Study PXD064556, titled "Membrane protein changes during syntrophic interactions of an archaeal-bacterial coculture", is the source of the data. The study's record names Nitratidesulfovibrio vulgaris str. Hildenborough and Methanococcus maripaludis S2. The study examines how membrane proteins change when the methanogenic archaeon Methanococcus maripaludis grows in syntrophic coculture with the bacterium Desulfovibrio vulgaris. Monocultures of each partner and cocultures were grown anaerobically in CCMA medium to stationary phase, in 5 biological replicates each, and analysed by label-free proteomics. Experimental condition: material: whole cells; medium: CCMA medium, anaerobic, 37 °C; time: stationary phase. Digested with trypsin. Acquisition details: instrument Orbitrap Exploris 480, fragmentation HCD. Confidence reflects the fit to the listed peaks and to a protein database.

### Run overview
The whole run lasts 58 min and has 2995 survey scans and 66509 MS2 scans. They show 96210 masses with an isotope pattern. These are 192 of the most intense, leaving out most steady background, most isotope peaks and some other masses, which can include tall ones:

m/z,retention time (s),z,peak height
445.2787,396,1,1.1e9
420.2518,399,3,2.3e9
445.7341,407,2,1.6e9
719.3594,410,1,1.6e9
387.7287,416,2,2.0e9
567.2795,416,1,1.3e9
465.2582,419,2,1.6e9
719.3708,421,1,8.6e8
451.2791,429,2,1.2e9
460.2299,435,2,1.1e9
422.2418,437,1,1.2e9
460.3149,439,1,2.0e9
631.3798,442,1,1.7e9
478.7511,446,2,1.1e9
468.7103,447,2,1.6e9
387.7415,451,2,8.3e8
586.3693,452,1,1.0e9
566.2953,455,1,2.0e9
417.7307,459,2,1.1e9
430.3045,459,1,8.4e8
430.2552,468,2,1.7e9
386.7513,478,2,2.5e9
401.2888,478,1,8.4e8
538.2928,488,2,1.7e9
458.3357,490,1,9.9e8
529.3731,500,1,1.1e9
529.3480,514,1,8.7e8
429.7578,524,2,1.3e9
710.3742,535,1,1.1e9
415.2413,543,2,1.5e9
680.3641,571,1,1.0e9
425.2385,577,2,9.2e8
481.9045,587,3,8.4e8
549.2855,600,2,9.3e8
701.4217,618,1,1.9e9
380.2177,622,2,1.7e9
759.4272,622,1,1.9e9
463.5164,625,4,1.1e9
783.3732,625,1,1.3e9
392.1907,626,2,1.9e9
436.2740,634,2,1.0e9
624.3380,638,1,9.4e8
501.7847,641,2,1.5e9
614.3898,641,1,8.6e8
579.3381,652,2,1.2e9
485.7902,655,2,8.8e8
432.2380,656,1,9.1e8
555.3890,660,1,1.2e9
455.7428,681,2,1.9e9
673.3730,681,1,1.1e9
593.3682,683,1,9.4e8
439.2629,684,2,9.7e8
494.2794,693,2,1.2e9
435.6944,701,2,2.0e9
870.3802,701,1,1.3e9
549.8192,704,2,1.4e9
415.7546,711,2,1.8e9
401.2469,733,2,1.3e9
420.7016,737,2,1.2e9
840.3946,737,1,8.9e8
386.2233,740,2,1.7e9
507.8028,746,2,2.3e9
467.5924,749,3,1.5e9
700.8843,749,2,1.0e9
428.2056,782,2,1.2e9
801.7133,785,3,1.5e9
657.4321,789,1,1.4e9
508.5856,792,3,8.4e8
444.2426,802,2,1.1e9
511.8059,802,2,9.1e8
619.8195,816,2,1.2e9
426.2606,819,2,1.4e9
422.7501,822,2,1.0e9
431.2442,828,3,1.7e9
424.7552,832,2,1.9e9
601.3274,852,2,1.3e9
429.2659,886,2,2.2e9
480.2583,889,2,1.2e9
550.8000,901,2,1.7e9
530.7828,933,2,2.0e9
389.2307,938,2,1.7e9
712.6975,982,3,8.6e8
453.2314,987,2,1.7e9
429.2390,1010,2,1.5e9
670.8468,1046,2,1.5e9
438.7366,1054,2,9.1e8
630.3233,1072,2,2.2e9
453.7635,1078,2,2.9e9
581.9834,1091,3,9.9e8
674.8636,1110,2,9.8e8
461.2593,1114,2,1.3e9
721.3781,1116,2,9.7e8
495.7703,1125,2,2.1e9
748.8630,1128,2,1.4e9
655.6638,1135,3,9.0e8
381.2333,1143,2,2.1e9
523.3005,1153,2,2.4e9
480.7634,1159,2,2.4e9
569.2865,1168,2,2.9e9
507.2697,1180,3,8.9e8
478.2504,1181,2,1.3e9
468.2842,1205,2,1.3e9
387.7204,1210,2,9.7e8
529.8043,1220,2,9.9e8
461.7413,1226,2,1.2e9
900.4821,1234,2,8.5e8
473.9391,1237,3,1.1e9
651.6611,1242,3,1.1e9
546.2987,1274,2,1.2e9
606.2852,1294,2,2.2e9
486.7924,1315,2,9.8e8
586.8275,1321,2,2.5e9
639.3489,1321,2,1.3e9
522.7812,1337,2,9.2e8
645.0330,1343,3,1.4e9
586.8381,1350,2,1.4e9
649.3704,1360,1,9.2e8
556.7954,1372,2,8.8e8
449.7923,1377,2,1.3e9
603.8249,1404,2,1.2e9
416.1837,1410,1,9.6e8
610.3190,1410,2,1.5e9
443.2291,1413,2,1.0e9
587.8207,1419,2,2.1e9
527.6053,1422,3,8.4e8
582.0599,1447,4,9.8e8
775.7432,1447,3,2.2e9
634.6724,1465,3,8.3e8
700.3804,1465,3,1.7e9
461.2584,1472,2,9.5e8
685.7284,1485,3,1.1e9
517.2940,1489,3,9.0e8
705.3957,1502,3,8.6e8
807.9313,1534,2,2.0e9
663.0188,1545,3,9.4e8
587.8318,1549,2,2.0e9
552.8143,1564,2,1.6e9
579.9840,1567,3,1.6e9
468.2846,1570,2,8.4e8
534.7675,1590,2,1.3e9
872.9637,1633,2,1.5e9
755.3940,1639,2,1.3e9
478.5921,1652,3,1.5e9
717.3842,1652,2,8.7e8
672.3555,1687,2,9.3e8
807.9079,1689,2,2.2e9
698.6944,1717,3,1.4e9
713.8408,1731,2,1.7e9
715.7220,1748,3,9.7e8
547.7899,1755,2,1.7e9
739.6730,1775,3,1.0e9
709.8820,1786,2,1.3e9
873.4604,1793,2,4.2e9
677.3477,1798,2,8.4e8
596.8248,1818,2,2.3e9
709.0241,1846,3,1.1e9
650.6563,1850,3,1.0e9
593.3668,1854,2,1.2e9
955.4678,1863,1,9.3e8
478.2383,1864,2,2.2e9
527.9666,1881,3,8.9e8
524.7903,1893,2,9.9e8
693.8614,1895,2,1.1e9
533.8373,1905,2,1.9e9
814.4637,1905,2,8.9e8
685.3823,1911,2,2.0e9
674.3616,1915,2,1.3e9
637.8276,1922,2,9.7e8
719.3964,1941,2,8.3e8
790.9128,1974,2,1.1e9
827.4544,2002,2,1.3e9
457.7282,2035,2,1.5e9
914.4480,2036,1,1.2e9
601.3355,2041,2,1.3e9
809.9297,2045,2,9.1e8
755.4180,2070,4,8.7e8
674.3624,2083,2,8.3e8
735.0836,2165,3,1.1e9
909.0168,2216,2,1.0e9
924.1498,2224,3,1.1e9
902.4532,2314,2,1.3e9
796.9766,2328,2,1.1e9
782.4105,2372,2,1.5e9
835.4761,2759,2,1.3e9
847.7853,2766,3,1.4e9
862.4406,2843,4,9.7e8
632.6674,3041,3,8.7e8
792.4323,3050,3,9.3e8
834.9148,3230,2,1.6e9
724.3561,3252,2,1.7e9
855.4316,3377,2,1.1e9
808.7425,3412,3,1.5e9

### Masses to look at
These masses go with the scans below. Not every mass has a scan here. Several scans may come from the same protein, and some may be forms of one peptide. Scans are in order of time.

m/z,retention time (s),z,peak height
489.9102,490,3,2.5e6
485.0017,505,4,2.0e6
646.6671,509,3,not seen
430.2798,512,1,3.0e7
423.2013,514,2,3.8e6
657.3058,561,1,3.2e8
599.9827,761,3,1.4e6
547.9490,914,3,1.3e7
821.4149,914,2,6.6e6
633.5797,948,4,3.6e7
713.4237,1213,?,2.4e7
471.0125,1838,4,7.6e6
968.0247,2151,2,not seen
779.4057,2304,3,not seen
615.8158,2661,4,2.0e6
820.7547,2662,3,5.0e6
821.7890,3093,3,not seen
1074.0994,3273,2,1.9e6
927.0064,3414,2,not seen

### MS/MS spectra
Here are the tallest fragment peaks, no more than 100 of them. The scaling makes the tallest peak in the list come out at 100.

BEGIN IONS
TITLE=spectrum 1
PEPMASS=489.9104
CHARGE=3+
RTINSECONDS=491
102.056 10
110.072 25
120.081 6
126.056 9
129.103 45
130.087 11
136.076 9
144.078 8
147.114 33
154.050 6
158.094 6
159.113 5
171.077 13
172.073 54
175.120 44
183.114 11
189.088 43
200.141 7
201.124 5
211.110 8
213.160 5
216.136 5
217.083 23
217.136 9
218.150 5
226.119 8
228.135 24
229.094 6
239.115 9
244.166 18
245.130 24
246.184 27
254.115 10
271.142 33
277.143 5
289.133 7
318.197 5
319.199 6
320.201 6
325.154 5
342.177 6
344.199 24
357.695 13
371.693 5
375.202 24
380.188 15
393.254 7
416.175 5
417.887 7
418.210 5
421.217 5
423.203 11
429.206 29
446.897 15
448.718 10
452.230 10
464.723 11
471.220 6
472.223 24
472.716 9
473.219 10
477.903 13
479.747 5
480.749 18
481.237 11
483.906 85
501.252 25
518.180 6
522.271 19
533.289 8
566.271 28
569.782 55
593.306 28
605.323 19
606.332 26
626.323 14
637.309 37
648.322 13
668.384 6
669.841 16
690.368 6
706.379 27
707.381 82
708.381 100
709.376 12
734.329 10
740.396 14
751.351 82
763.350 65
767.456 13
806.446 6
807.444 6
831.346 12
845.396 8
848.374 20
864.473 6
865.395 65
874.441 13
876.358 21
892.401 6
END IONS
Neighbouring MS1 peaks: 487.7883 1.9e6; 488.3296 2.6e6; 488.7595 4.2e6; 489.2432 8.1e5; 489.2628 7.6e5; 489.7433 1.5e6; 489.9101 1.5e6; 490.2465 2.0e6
Ion assignments: {"y1": 175.120, "y3": 375.202, "y4": 522.271, "y5": 593.306, "y7": 845.396, "y7^2": 423.203, "y8^2": 501.252, "y9^2": 569.782, "y9^3": 380.188, "y10^2": 626.323, "y10^3": 417.887, "y11^2": 669.841, "y11^3": 446.897, "b2": 217.083, "y1-NH3": 158.094, "b5-H2O": 605.323, "b6-H2O^2": 371.693, "b7-H2O^2": 429.206, "b8-H2O^2": 464.723, "a1": 102.056, "a2": 189.088, "p-H2O^3": 483.906, "immonium H": 110.072, "immonium F": 120.081}
Best hit: ESIHRHDAFAER
Estimated probability: 0.99
Protein: GTP cyclohydrolase MptA (mptA, Q6M183, Methanococcus maripaludis)

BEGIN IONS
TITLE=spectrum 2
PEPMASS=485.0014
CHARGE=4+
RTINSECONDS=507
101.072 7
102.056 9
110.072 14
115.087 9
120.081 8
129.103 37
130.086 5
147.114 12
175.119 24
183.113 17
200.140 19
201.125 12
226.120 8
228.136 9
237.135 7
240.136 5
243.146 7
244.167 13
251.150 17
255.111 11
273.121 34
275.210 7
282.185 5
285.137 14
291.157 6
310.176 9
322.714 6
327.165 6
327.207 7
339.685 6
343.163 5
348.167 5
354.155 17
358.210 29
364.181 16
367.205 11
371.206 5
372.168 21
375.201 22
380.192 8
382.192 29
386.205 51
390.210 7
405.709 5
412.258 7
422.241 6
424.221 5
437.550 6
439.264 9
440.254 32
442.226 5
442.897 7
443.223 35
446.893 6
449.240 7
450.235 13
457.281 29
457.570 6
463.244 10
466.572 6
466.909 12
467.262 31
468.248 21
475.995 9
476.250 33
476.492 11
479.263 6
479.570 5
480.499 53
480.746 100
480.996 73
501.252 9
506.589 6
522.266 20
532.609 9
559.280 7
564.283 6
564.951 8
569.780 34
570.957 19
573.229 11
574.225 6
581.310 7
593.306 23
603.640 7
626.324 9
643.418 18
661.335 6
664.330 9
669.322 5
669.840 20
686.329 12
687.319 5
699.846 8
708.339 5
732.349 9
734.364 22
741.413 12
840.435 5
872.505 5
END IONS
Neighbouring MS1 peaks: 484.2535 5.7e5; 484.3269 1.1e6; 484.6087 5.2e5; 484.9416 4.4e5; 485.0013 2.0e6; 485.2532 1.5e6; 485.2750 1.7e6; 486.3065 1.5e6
Relative to scan 1, this peptide measures about 469.27 Da heavier. The peaks in common include scan 1's y4, y5, y8^2, y9^2, y9^3, y10^2, y11^2 and y11^3.
Ion assignments: {"y1": 175.119, "y3": 375.201, "y4": 522.266, "y5": 593.306, "y6": 708.339, "y8^2": 501.252, "y9^2": 569.780, "y9^3": 380.192, "y10^2": 626.324, "y11^2": 669.840, "y11^3": 446.893, "y12^2": 734.364, "y13^3": 532.609, "y15^3": 603.640, "b2": 228.136, "y11-NH3^2": 661.335, "b5-H2O": 581.310, "b5-H2O^2": 291.157, "b6-NH3": 669.322, "b11-NH3^2": 664.330, "b12-NH3^2": 699.846, "a1": 101.072, "a2": 200.140, "p-H2O^4": 480.499, "p-NH3^4": 480.746, "immonium E": 102.056, "immonium H": 110.072, "immonium F": 120.081, "p-NH3^4 isotope": 480.996}
Best hit: QVNKESIHRHDAFAER
Estimated probability: 0.99
Protein: GTP cyclohydrolase MptA (mptA, Q6M183, Methanococcus maripaludis)

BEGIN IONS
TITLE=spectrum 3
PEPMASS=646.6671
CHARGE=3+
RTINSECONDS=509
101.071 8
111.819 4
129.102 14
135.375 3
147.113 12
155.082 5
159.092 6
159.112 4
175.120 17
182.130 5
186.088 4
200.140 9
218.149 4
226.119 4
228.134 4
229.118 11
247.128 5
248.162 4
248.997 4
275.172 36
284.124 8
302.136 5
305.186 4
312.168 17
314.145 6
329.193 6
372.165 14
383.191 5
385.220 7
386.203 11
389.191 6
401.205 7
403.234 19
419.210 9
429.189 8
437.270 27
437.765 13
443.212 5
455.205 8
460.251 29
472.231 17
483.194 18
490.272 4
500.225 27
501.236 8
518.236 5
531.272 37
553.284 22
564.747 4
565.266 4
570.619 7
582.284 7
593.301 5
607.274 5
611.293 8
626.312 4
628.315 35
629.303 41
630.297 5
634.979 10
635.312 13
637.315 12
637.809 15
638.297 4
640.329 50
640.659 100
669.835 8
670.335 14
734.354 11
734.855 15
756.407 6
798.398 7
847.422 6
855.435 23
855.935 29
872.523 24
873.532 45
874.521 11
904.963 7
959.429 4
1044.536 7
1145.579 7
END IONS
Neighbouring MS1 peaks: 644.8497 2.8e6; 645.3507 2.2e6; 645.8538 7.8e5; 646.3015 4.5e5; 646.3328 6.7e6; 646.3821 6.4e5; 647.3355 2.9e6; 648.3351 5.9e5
Ion assignments: {"y1": 175.120, "y5": 593.301, "y10^2": 626.312, "y11^2": 669.835, "y12^2": 734.354, "y13^2": 798.398, "y14^2": 855.435, "y14^3": 570.619, "y15^2": 904.963, "b2": 228.134, "b5-NH3": 582.284, "a1": 101.071, "a2": 200.140, "p-H2O^3": 640.329, "p-NH3^3": 640.659, "y11^2 isotope": 670.335, "y12^2 isotope": 734.855, "y14^2 isotope": 855.935}
Best hit: QVNKESIHRHDAFAER isolated at M+1
Estimated probability: 0.85
Protein: GTP cyclohydrolase MptA (mptA, Q6M183, Methanococcus maripaludis)

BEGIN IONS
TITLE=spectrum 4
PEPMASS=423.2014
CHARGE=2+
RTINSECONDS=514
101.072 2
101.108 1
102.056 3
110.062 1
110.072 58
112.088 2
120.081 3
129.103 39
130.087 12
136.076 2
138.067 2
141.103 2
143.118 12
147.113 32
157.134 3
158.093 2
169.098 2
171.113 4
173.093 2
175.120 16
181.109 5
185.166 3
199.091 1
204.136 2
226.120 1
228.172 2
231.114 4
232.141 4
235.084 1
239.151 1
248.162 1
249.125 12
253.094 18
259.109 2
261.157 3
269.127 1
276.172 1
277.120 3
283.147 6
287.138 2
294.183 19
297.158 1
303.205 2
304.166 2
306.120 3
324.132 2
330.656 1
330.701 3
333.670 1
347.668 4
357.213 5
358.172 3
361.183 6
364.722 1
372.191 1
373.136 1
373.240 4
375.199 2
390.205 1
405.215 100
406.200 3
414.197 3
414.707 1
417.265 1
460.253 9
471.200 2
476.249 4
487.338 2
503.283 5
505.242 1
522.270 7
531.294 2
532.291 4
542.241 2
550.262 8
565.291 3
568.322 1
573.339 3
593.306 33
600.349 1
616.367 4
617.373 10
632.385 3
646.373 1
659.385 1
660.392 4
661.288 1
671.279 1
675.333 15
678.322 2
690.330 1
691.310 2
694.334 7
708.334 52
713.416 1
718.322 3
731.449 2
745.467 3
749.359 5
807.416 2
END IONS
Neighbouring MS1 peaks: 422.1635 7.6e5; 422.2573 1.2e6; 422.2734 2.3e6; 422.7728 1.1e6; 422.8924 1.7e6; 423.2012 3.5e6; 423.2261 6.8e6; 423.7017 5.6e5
Compared with scan 1, this peptide measures about 622.32 Da lighter. Shared peaks include that scan's y1, y3, y4 and y5.
Ion assignments: {"y1": 175.120, "y2": 304.166, "y3": 375.199, "y4": 522.270, "y5": 593.306, "y5^2": 297.158, "y6": 708.334, "b2": 253.094, "b3": 324.132, "b4": 471.200, "b5": 542.241, "b6": 671.279, "y1-NH3": 158.093, "y2-NH3": 287.138, "y3-NH3": 358.172, "y4-NH3": 505.242, "y6-H2O": 690.330, "y6-NH3": 691.310, "b2-H2O": 235.084, "b3-H2O": 306.120, "p-H2O^2": 414.197, "immonium E": 102.056, "immonium H": 110.072, "immonium R-NH3": 112.088, "immonium F": 120.081}
Best hit: HDAFAER
Estimated probability: 0.99
Protein: GTP cyclohydrolase MptA (mptA, Q6M183, Methanococcus maripaludis)
Looks chimeric with: VRHGDELVEGR (3+), giving y2 232.141, y3 361.183, y4 460.253, y5 573.339, b6 694.334, b7 807.416

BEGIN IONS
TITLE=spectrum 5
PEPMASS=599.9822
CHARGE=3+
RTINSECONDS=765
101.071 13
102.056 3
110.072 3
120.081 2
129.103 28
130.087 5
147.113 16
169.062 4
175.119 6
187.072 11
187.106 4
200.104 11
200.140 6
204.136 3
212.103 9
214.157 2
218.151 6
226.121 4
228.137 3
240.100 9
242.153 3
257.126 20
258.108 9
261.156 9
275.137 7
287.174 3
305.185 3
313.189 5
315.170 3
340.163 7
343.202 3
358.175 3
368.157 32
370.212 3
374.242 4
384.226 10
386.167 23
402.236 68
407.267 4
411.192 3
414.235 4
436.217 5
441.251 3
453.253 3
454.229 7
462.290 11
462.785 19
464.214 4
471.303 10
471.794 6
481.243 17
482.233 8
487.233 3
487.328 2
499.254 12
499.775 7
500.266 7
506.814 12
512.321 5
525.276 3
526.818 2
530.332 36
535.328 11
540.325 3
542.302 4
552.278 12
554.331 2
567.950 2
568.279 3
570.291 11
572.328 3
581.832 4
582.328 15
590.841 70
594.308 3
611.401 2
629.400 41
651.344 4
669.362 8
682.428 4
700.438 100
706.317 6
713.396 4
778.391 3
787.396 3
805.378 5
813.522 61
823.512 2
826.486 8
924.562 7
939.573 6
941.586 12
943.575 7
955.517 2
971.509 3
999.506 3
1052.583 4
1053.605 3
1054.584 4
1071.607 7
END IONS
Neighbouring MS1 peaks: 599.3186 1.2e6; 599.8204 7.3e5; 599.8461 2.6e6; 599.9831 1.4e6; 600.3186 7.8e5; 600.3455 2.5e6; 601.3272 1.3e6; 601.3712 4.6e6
Ion assignments: {"y1": 147.113, "b6": 706.317, "b7": 805.378, "y1-H2O": 129.103, "y1-NH3": 130.087, "p-NH3^3": 594.308, "immonium E": 102.056, "immonium H": 110.072, "immonium F": 120.081}
Best hit: RSDEAFVVEAAHKNPK
Estimated probability: 0.55
Protein: GTP cyclohydrolase MptA (mptA, Q6M183, Methanococcus maripaludis), if the peptide is right

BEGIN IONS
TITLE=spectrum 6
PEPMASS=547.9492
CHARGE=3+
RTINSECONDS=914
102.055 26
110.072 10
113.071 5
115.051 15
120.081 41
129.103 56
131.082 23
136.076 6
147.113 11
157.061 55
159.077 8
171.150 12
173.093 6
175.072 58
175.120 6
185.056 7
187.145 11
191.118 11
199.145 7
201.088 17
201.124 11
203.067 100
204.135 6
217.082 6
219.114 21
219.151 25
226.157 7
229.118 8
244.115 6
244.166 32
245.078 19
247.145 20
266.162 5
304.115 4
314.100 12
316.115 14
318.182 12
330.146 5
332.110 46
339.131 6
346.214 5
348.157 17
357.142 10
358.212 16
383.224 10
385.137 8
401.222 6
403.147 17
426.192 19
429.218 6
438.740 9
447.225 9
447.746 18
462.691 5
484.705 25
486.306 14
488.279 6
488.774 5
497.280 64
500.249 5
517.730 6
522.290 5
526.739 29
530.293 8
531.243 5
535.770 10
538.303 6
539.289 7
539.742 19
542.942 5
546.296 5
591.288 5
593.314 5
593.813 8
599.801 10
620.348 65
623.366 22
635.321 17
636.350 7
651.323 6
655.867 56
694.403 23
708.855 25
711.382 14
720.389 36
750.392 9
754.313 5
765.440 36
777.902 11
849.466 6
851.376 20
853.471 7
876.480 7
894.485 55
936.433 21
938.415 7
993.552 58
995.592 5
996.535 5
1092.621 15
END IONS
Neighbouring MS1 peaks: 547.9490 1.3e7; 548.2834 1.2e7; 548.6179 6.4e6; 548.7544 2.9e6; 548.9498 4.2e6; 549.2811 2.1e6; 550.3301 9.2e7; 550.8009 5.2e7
Ion assignments: {"y1": 147.113, "y2": 244.166, "y3": 358.212, "y4": 486.306, "y5": 623.366, "y6": 694.403, "y7": 765.440, "y7^2": 383.224, "y8": 894.485, "y8^2": 447.746, "y9": 993.552, "y9^2": 497.280, "y10": 1092.621, "y11^2": 620.348, "y12^2": 655.867, "y13^2": 720.389, "y14^2": 777.902, "b2": 203.067, "b3": 332.110, "b4": 403.147, "y1-H2O": 129.103, "y2-H2O": 226.157, "y8-H2O": 876.480, "y8-H2O^2": 438.740, "y9-H2O^2": 488.279, "y10-NH3^2": 538.303, "y13-H2O^2": 711.382, "b2-H2O": 185.056, "b3-H2O": 314.100, "b4-H2O": 385.137, "a2": 175.072, "a3": 304.115, "int VV-CO": 171.150, "int EA-CO": 173.093, "int AF-CO": 191.118, "int VV": 199.145, "int EA": 201.088, "int VE-CO": 201.124, "int DE-CO": 217.082, "int AF": 219.114, "int FV-CO": 219.151, "int VE": 229.118, "int DE": 245.078, "int FV": 247.145, "int HK": 266.162, "int DEA": 316.115, "int AFV": 318.182, "int EAF-H2O": 330.146, "int FVV": 346.214, "int EAF": 348.157, "int EAFV": 447.225, "immonium E": 102.055, "immonium H": 110.072, "immonium F": 120.081}
Best hit: SDEAFVVEAAHKNPK
Estimated probability: 0.99
Protein: GTP cyclohydrolase MptA (mptA, Q6M183, Methanococcus maripaludis)

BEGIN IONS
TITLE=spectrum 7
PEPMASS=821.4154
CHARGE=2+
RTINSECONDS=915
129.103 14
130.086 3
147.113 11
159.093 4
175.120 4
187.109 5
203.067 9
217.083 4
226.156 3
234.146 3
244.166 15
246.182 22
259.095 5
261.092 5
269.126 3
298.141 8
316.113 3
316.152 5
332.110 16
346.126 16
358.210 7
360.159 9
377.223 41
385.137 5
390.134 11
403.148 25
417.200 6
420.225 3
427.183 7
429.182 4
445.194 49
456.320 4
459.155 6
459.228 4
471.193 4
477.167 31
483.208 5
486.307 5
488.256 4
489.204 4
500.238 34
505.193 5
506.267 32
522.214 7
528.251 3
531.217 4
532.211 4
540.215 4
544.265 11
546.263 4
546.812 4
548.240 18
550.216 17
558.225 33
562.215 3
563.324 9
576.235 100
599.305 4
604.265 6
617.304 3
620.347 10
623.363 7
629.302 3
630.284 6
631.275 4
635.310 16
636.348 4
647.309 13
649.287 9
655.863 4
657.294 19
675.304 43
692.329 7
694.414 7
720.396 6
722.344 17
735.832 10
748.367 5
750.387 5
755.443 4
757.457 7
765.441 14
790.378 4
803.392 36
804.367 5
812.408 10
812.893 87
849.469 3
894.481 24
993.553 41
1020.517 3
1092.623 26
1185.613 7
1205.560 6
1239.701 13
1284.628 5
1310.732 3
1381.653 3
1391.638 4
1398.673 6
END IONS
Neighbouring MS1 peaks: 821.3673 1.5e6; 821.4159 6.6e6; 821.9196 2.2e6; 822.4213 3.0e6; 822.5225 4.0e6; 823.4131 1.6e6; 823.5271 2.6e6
The same neutral mass as scan 6, at another charge and at about the same time. Recurring here: scan 6's y5, y7, y8, y9, y10, y11^2, y12^2 and y13^2.
Ion assignments: {"y1": 147.113, "y2": 244.166, "y3": 358.210, "y4": 486.307, "y5": 623.363, "y7": 765.441, "y8": 894.481, "y9": 993.553, "y10": 1092.623, "y10^2": 546.812, "y11": 1239.701, "y11^2": 620.347, "y12": 1310.732, "y12^2": 655.863, "y13^2": 720.396, "b2": 203.067, "b3": 332.110, "b4": 403.148, "b5": 550.216, "b6": 649.287, "b12": 1284.628, "b13": 1398.673, "b14^2": 748.367, "y1-H2O": 129.103, "y1-NH3": 130.086, "y2-H2O": 226.156, "b4-H2O": 385.137, "b5-H2O": 532.211, "b6-H2O": 631.275, "b13-NH3": 1381.653, "p-H2O^2": 812.408, "int DEA": 316.113}
Best hit: SDEAFVVEAAHKNPK
Estimated probability: 0.90
Protein: GTP cyclohydrolase MptA (mptA, Q6M183, Methanococcus maripaludis)

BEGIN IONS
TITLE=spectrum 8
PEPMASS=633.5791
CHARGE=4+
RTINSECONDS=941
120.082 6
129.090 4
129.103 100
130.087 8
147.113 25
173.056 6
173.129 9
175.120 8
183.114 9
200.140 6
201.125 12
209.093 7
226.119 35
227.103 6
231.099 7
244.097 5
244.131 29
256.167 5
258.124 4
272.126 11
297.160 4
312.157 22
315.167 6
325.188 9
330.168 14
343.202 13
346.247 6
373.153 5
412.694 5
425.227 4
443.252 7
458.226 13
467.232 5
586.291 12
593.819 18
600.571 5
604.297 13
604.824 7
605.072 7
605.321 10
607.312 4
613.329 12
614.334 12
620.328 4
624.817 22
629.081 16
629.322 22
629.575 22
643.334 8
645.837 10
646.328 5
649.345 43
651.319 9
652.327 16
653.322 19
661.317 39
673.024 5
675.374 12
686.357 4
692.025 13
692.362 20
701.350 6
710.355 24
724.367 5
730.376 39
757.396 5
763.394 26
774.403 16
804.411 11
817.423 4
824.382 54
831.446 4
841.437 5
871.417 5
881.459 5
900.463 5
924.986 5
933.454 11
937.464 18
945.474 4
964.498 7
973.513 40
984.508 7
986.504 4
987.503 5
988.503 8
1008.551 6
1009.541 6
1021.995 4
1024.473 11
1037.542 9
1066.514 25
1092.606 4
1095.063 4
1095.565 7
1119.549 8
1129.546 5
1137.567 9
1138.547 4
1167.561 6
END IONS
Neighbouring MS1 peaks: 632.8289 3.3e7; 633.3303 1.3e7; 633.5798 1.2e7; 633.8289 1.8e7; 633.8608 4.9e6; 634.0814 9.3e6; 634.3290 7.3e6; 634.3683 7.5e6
Ion assignments: no assignments
Best hit: not identified

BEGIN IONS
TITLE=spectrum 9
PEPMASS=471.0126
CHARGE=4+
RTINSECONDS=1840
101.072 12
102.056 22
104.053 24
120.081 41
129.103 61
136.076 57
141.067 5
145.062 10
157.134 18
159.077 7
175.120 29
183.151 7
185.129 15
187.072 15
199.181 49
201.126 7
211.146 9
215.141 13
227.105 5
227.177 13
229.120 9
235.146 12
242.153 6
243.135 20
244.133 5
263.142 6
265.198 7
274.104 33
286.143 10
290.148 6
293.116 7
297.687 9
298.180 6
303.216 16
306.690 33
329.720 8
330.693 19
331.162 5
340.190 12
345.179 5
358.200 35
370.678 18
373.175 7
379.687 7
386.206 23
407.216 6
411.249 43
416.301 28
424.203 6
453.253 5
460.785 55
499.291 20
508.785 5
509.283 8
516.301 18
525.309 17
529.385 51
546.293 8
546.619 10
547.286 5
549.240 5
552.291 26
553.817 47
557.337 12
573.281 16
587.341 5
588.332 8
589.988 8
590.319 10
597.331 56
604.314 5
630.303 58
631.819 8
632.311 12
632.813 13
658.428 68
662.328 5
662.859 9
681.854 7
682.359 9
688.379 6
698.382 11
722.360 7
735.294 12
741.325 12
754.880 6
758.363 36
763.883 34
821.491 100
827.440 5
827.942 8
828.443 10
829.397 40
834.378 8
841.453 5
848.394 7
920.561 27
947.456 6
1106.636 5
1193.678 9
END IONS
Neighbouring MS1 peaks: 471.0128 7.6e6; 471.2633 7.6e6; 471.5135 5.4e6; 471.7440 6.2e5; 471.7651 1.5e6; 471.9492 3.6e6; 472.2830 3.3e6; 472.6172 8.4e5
Ion assignments: {"y1": 175.120, "y2": 303.216, "y3": 416.301, "y4": 529.385, "y4^2": 265.198, "y5": 658.428, "y5^2": 329.720, "y6": 821.491, "y6^2": 411.249, "y7": 920.561, "y7^2": 460.785, "y8^2": 525.309, "y9": 1106.636, "y9^2": 553.817, "y10^2": 597.331, "y11^2": 662.859, "y13^2": 763.883, "y14^2": 827.942, "y14^3": 552.291, "y15^3": 589.988, "b2": 227.177, "b5": 557.337, "b6": 688.379, "y8-H2O^2": 516.301, "y10-H2O^2": 588.332, "y13-H2O^2": 754.880, "a2": 199.181, "int SG": 145.062, "int GE-CO": 159.077, "int GE": 187.072, "int EV-CO": 201.126, "int EL-CO": 215.141, "int EV": 229.120, "int VY-CO": 235.146, "int EL": 243.135, "int VY": 263.142, "int SGE": 274.104, "int GEV": 286.143, "int YE": 293.116, "int KDS": 331.162, "int SGEV": 373.175, "immonium E": 102.056, "immonium M": 104.053, "immonium Y": 136.076, "y15^3 isotope": 590.319, "y14^2 isotope": 828.443}
Best hit: IIKDSMSGEVYELLKR
Estimated probability: 0.99
Protein: GTP cyclohydrolase MptA (mptA, Q6M183, Methanococcus maripaludis)

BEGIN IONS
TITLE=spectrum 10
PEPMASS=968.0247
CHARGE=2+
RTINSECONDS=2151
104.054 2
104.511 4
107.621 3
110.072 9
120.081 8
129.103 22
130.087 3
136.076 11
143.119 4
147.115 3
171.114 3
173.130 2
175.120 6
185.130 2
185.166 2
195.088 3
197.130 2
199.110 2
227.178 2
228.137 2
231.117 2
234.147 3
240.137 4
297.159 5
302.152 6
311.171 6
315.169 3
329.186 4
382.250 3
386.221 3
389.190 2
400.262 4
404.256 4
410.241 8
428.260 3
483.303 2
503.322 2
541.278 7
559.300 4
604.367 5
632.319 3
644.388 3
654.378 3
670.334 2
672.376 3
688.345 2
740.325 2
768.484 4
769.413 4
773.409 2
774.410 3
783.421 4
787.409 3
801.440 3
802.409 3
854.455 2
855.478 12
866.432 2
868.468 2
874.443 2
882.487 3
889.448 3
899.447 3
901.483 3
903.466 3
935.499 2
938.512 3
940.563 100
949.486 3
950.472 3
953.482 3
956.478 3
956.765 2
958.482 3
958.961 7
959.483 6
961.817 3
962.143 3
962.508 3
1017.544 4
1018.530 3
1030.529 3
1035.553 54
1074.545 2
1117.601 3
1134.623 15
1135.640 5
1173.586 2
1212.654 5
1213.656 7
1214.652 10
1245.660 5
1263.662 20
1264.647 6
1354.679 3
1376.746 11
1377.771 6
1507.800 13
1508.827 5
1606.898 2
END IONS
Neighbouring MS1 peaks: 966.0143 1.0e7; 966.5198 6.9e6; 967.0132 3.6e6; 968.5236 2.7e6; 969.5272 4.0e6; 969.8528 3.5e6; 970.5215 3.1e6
Ion assignments: {"y1": 147.115, "y2": 234.147, "y4": 404.256, "y5": 503.322, "y6": 604.367, "y9": 938.512, "y10": 1035.553, "y11": 1134.623, "y12": 1263.662, "y13": 1376.746, "y14": 1507.800, "y15": 1606.898, "y16^2": 854.455, "b2": 171.114, "b3": 228.137, "b4": 329.186, "b5": 428.260, "b6": 559.300, "b7": 672.376, "b8": 801.440, "y1-H2O": 129.103, "y1-NH3": 130.087, "y10-H2O": 1017.544, "y10-NH3": 1018.530, "y11-NH3": 1117.601, "y12-H2O": 1245.660, "y17-NH3^2": 874.443, "b4-H2O": 311.171, "b5-H2O": 410.241, "b6-H2O": 541.278, "b7-H2O": 654.378, "b8-H2O": 783.421, "b9-H2O": 882.487, "a2": 143.119, "a5": 400.262, "a7": 644.388, "int GTVM": 389.190, "immonium M": 104.054, "immonium Y": 136.076}
Best hit: GIGTVMIEVPNGYTVGISK
Estimated probability: 0.99
Protein: GTP cyclohydrolase MptA (mptA, Q6M183, Methanococcus maripaludis)

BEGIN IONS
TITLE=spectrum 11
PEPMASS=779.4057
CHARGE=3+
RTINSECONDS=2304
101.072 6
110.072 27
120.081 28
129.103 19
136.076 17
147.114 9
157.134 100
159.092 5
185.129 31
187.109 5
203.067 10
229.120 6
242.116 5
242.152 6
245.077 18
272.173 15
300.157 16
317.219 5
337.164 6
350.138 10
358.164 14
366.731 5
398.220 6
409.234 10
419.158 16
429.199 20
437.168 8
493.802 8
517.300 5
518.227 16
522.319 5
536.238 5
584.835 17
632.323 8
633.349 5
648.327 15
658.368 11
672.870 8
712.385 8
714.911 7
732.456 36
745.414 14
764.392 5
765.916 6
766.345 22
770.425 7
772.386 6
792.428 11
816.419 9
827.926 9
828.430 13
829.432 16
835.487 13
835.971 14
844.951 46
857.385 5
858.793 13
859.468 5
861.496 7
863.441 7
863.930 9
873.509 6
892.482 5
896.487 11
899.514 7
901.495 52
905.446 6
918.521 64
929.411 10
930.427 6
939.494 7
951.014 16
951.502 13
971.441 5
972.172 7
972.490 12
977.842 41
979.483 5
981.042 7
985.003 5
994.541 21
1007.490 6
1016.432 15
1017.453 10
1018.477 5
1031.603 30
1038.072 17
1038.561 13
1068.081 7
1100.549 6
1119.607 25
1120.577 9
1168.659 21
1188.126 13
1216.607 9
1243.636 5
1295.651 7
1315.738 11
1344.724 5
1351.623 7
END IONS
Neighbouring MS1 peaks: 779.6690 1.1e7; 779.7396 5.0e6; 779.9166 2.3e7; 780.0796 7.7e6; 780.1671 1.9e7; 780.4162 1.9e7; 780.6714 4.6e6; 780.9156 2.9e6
Ion assignments: no assignments
Best hit: none found
Seems to contain ions of: SDFSVIGTWKDDIKIDAEAVK (3+), giving y1 147.114, b2 203.067, y3 317.219, b3 350.138, b4 437.168, y5 517.300, b5 536.238, y6 632.323, y7 745.414, y8 873.509, b12 1351.623

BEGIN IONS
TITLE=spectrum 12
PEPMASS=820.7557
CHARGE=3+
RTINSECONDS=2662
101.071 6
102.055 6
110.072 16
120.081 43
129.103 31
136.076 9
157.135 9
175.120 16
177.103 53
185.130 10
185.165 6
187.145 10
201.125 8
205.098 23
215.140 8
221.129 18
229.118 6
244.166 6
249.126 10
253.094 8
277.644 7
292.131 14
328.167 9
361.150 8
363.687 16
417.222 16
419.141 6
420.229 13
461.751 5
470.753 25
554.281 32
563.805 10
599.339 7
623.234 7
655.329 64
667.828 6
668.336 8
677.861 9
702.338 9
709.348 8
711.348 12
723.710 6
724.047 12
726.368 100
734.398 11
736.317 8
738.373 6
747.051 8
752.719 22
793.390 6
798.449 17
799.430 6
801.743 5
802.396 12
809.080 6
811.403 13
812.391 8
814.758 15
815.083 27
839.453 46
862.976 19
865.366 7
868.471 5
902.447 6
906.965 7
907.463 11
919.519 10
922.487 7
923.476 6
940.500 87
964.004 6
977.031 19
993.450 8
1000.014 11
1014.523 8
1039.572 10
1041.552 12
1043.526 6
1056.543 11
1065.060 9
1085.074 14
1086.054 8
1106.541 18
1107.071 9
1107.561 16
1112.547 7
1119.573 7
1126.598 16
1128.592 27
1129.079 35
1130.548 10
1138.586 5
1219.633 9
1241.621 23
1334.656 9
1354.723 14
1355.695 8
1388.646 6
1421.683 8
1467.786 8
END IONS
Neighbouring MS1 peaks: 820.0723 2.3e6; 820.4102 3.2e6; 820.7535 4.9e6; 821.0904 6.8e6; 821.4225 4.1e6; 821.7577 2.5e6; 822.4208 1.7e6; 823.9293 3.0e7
Ion assignments: {"y1": 175.120, "y3": 417.222, "y4": 554.281, "y4^2": 277.644, "y5": 655.329, "y5^2": 328.167, "y6": 726.368, "y6^2": 363.687, "y7": 839.453, "y7^2": 420.229, "y8": 940.500, "y8^2": 470.753, "y9": 1039.572, "y10": 1126.598, "y10^2": 563.805, "y11": 1241.621, "y12": 1354.723, "y12^2": 677.861, "y13": 1467.786, "y13^2": 734.398, "y14^2": 798.449, "y15^2": 862.976, "y16^2": 919.519, "y17^2": 977.031, "y18^2": 1041.552, "y19^2": 1085.074, "y19^3": 723.710, "y20^2": 1128.592, "y20^3": 752.719, "y21^3": 801.743, "b2": 205.098, "b3": 292.131, "b6": 623.234, "b7": 736.317, "b8": 865.366, "b9": 993.450, "b10": 1106.541, "b11": 1219.633, "b12": 1334.656, "b12^2": 667.828, "b13": 1421.683, "b13^2": 711.348, "b15^2": 811.403, "y6-NH3": 709.348, "y8-H2O": 922.487, "y8-NH3": 923.476, "y8-H2O^2": 461.751, "y20-H2O^2": 1119.573, "b4-H2O": 361.150, "b13-H2O^2": 702.338, "b15-H2O^2": 802.396, "a2": 177.103, "p-H2O^3": 814.758, "p-NH3^3": 815.083, "int IA-CO": 157.135, "int IA": 185.130, "int TI-CO": 187.145, "int VT": 201.125, "int TI": 215.140, "int DI": 229.118, "int SSED": 419.141, "immonium Q": 101.071, "immonium E": 102.055, "immonium H": 110.072, "immonium F": 120.081, "b12^2 isotope": 668.336, "y19^3 isotope": 724.047}
Best hit: GFSSEDIEKILDSVTIATHNQR
Estimated probability: 0.99
Protein: GTP cyclohydrolase MptA (mptA, Q6M183, Methanococcus maripaludis)

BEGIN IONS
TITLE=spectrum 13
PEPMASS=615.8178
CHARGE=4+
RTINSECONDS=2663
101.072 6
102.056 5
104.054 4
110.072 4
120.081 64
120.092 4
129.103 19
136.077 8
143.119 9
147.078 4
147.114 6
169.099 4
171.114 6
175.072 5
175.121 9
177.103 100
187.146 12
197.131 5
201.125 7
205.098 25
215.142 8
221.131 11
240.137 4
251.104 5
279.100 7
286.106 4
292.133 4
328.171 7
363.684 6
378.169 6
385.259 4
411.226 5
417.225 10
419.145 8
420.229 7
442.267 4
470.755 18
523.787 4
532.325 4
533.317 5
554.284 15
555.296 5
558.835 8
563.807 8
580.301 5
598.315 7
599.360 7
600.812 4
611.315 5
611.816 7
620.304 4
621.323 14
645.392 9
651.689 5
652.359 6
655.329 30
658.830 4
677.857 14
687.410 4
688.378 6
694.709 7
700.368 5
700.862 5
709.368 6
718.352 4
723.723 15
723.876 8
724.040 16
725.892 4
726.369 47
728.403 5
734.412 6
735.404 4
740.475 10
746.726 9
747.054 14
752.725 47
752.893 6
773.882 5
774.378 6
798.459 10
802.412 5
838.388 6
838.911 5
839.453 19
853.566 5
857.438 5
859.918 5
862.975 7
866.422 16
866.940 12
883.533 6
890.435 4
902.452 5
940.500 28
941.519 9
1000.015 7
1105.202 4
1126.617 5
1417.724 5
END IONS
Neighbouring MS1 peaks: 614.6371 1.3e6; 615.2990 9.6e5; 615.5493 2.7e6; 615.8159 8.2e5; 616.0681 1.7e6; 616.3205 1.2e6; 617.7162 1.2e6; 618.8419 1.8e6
Same neutral mass as scan 12, in a different charge state and at about the same time. Recurring here: scan 12's y10, y10^2, y12^2, y13^2, y14^2, y15^2, y19^3 and y20^3.
Ion assignments: {"y1": 175.121, "y3": 417.225, "y4": 554.284, "y5": 655.329, "y5^2": 328.171, "y6": 726.369, "y6^2": 363.684, "y7": 839.453, "y7^2": 420.229, "y8": 940.500, "y8^2": 470.755, "y10": 1126.617, "y10^2": 563.807, "y11^2": 621.323, "y12^2": 677.857, "y13^2": 734.412, "y14^2": 798.459, "y15^2": 862.975, "y17^3": 651.689, "y18^3": 694.709, "y19^3": 723.723, "y20^3": 752.725, "b2": 205.098, "b3": 292.133, "y7-H2O^2": 411.226, "y10-NH3^2": 555.296, "y13-NH3^2": 725.892, "b12-H2O^2": 658.830, "b15-H2O^2": 802.412, "a2": 177.103, "p-H2O^4": 611.315, "int SS-CO": 147.078, "int SS": 175.072, "int TI-CO": 187.146, "int TI-H2O": 197.131, "int VT": 201.125, "int TI": 215.142, "int SSED": 419.145, "immonium Q": 101.072, "immonium E": 102.056, "immonium H": 110.072, "immonium F": 120.081}
Best hit: GFSSEDIEKILDSVTIATHNQR
Estimated probability: 0.99
Protein: GTP cyclohydrolase MptA (mptA, Q6M183, Methanococcus maripaludis)

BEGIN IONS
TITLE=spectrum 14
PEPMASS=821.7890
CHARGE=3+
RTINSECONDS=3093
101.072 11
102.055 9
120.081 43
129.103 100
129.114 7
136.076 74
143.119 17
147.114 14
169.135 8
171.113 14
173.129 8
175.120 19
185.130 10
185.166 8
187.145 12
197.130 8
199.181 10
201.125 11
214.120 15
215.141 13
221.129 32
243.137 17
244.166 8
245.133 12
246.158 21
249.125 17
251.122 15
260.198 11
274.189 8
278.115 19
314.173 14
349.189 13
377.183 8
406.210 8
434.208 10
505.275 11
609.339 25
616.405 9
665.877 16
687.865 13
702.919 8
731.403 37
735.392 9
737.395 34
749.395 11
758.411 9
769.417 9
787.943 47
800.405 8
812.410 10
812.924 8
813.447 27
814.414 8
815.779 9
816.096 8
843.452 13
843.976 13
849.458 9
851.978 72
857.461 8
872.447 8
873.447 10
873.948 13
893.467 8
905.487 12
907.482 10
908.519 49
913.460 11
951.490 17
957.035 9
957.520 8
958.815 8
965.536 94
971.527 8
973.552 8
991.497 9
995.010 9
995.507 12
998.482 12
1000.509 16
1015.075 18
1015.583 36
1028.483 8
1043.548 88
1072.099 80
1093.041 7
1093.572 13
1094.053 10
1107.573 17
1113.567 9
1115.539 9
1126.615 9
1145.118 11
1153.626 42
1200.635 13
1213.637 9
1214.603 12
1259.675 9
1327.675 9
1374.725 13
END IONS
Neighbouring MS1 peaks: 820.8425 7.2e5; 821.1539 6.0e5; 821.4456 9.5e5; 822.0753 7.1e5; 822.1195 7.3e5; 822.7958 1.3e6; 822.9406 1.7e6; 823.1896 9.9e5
Ion assignments: no assignments
Best hit: not identified

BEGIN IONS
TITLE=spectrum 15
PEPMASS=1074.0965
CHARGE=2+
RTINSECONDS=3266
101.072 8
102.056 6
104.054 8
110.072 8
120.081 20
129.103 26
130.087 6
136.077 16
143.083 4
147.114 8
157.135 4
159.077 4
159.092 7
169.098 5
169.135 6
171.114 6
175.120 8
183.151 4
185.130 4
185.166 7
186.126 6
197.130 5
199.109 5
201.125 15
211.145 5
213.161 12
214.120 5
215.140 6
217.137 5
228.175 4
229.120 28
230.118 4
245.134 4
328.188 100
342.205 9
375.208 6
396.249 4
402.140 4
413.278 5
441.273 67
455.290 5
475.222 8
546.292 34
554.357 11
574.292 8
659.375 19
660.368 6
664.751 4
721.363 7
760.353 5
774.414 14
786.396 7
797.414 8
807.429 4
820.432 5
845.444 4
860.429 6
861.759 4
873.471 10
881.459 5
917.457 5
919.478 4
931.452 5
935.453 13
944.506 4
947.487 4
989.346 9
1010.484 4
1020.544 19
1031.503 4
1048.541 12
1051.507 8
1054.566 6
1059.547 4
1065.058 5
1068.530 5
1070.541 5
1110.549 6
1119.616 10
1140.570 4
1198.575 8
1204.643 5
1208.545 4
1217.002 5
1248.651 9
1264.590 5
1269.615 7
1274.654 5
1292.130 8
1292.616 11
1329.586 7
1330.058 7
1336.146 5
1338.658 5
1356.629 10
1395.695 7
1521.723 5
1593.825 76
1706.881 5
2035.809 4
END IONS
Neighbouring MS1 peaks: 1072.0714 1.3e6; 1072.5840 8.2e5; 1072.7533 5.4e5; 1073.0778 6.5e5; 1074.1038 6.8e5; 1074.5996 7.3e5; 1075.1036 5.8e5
Ion assignments: {"y1": 147.114, "y5": 546.292, "y6": 659.375, "y7": 774.414, "y8": 873.471, "y9": 1020.544, "y10": 1119.616, "y11": 1248.651, "y14": 1593.825, "y14^2": 797.414, "b2": 229.120, "b3": 328.188, "b4": 441.273, "b5": 554.357, "y1-H2O": 129.103, "y1-NH3": 130.087, "y15-NH3^2": 845.444, "a2": 201.125, "a4": 413.278, "int PT-CO": 171.114, "int LP-CO": 183.151, "int IV-CO": 185.166, "int PT": 199.109, "int LP": 211.145, "int IV": 213.161, "int PTFE": 475.222, "int PTFEV": 574.292, "int PTFEVF": 721.363, "immonium Q": 101.072, "immonium E": 102.056, "immonium F": 120.081}
Best hit: DIVLLPTFEVFVDLPSSQK
Estimated probability: 0.99
Protein: GTP cyclohydrolase MptA (mptA, Q6M183, Methanococcus maripaludis)

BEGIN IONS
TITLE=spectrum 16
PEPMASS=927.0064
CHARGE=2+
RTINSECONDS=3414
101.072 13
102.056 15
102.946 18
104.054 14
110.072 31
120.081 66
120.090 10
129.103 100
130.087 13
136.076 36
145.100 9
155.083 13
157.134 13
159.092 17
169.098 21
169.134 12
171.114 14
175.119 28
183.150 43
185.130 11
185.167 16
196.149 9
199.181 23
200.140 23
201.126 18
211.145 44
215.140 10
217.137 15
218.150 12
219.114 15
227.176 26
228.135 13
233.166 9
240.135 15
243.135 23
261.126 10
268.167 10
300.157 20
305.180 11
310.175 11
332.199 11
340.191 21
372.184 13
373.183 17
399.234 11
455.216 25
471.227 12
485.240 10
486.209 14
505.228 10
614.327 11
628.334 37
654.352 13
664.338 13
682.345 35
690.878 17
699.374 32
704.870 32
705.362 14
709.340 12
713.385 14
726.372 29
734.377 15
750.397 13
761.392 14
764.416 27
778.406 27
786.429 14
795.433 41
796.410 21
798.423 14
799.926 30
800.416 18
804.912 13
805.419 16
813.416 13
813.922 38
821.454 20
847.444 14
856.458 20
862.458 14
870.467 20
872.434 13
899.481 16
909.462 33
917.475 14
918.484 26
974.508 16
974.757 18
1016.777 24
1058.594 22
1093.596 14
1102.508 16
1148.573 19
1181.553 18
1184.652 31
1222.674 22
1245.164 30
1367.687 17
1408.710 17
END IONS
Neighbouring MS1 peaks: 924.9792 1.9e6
Ion assignments: no assignments
Best hit: unidentified

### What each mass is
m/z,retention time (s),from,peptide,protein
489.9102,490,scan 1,ESIHRHDAFAER,mptA
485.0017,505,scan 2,QVNKESIHRHDAFAER,mptA
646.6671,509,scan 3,QVNKESIHRHDAFAER isolated at M+1,mptA
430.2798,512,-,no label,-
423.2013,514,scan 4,HDAFAER,mptA
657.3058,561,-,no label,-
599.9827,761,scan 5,RSDEAFVVEAAHKNPK (uncertain),"mptA, if the peptide is right"
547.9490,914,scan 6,SDEAFVVEAAHKNPK,mptA
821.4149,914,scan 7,SDEAFVVEAAHKNPK,mptA
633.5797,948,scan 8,no label,-
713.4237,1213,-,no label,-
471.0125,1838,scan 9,IIKDSMSGEVYELLKR,mptA
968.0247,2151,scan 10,GIGTVMIEVPNGYTVGISK,mptA
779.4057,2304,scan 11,no label,-
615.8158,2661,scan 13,GFSSEDIEKILDSVTIATHNQR,mptA
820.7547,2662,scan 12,GFSSEDIEKILDSVTIATHNQR,mptA
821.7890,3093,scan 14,no label,-
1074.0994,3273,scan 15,DIVLLPTFEVFVDLPSSQK,mptA
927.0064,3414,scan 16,no label,-

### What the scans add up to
- Scans 1, 2, 3, 4, 6, 7, 9, 10, 12, 13 and 15: 8 peptides of GTP cyclohydrolase MptA (mptA, Q6M183, Methanococcus maripaludis). These scans cover residues 38-56, 180-220, 224-254 and 284-299 of its 315 residues. Scan 5 may belong here too.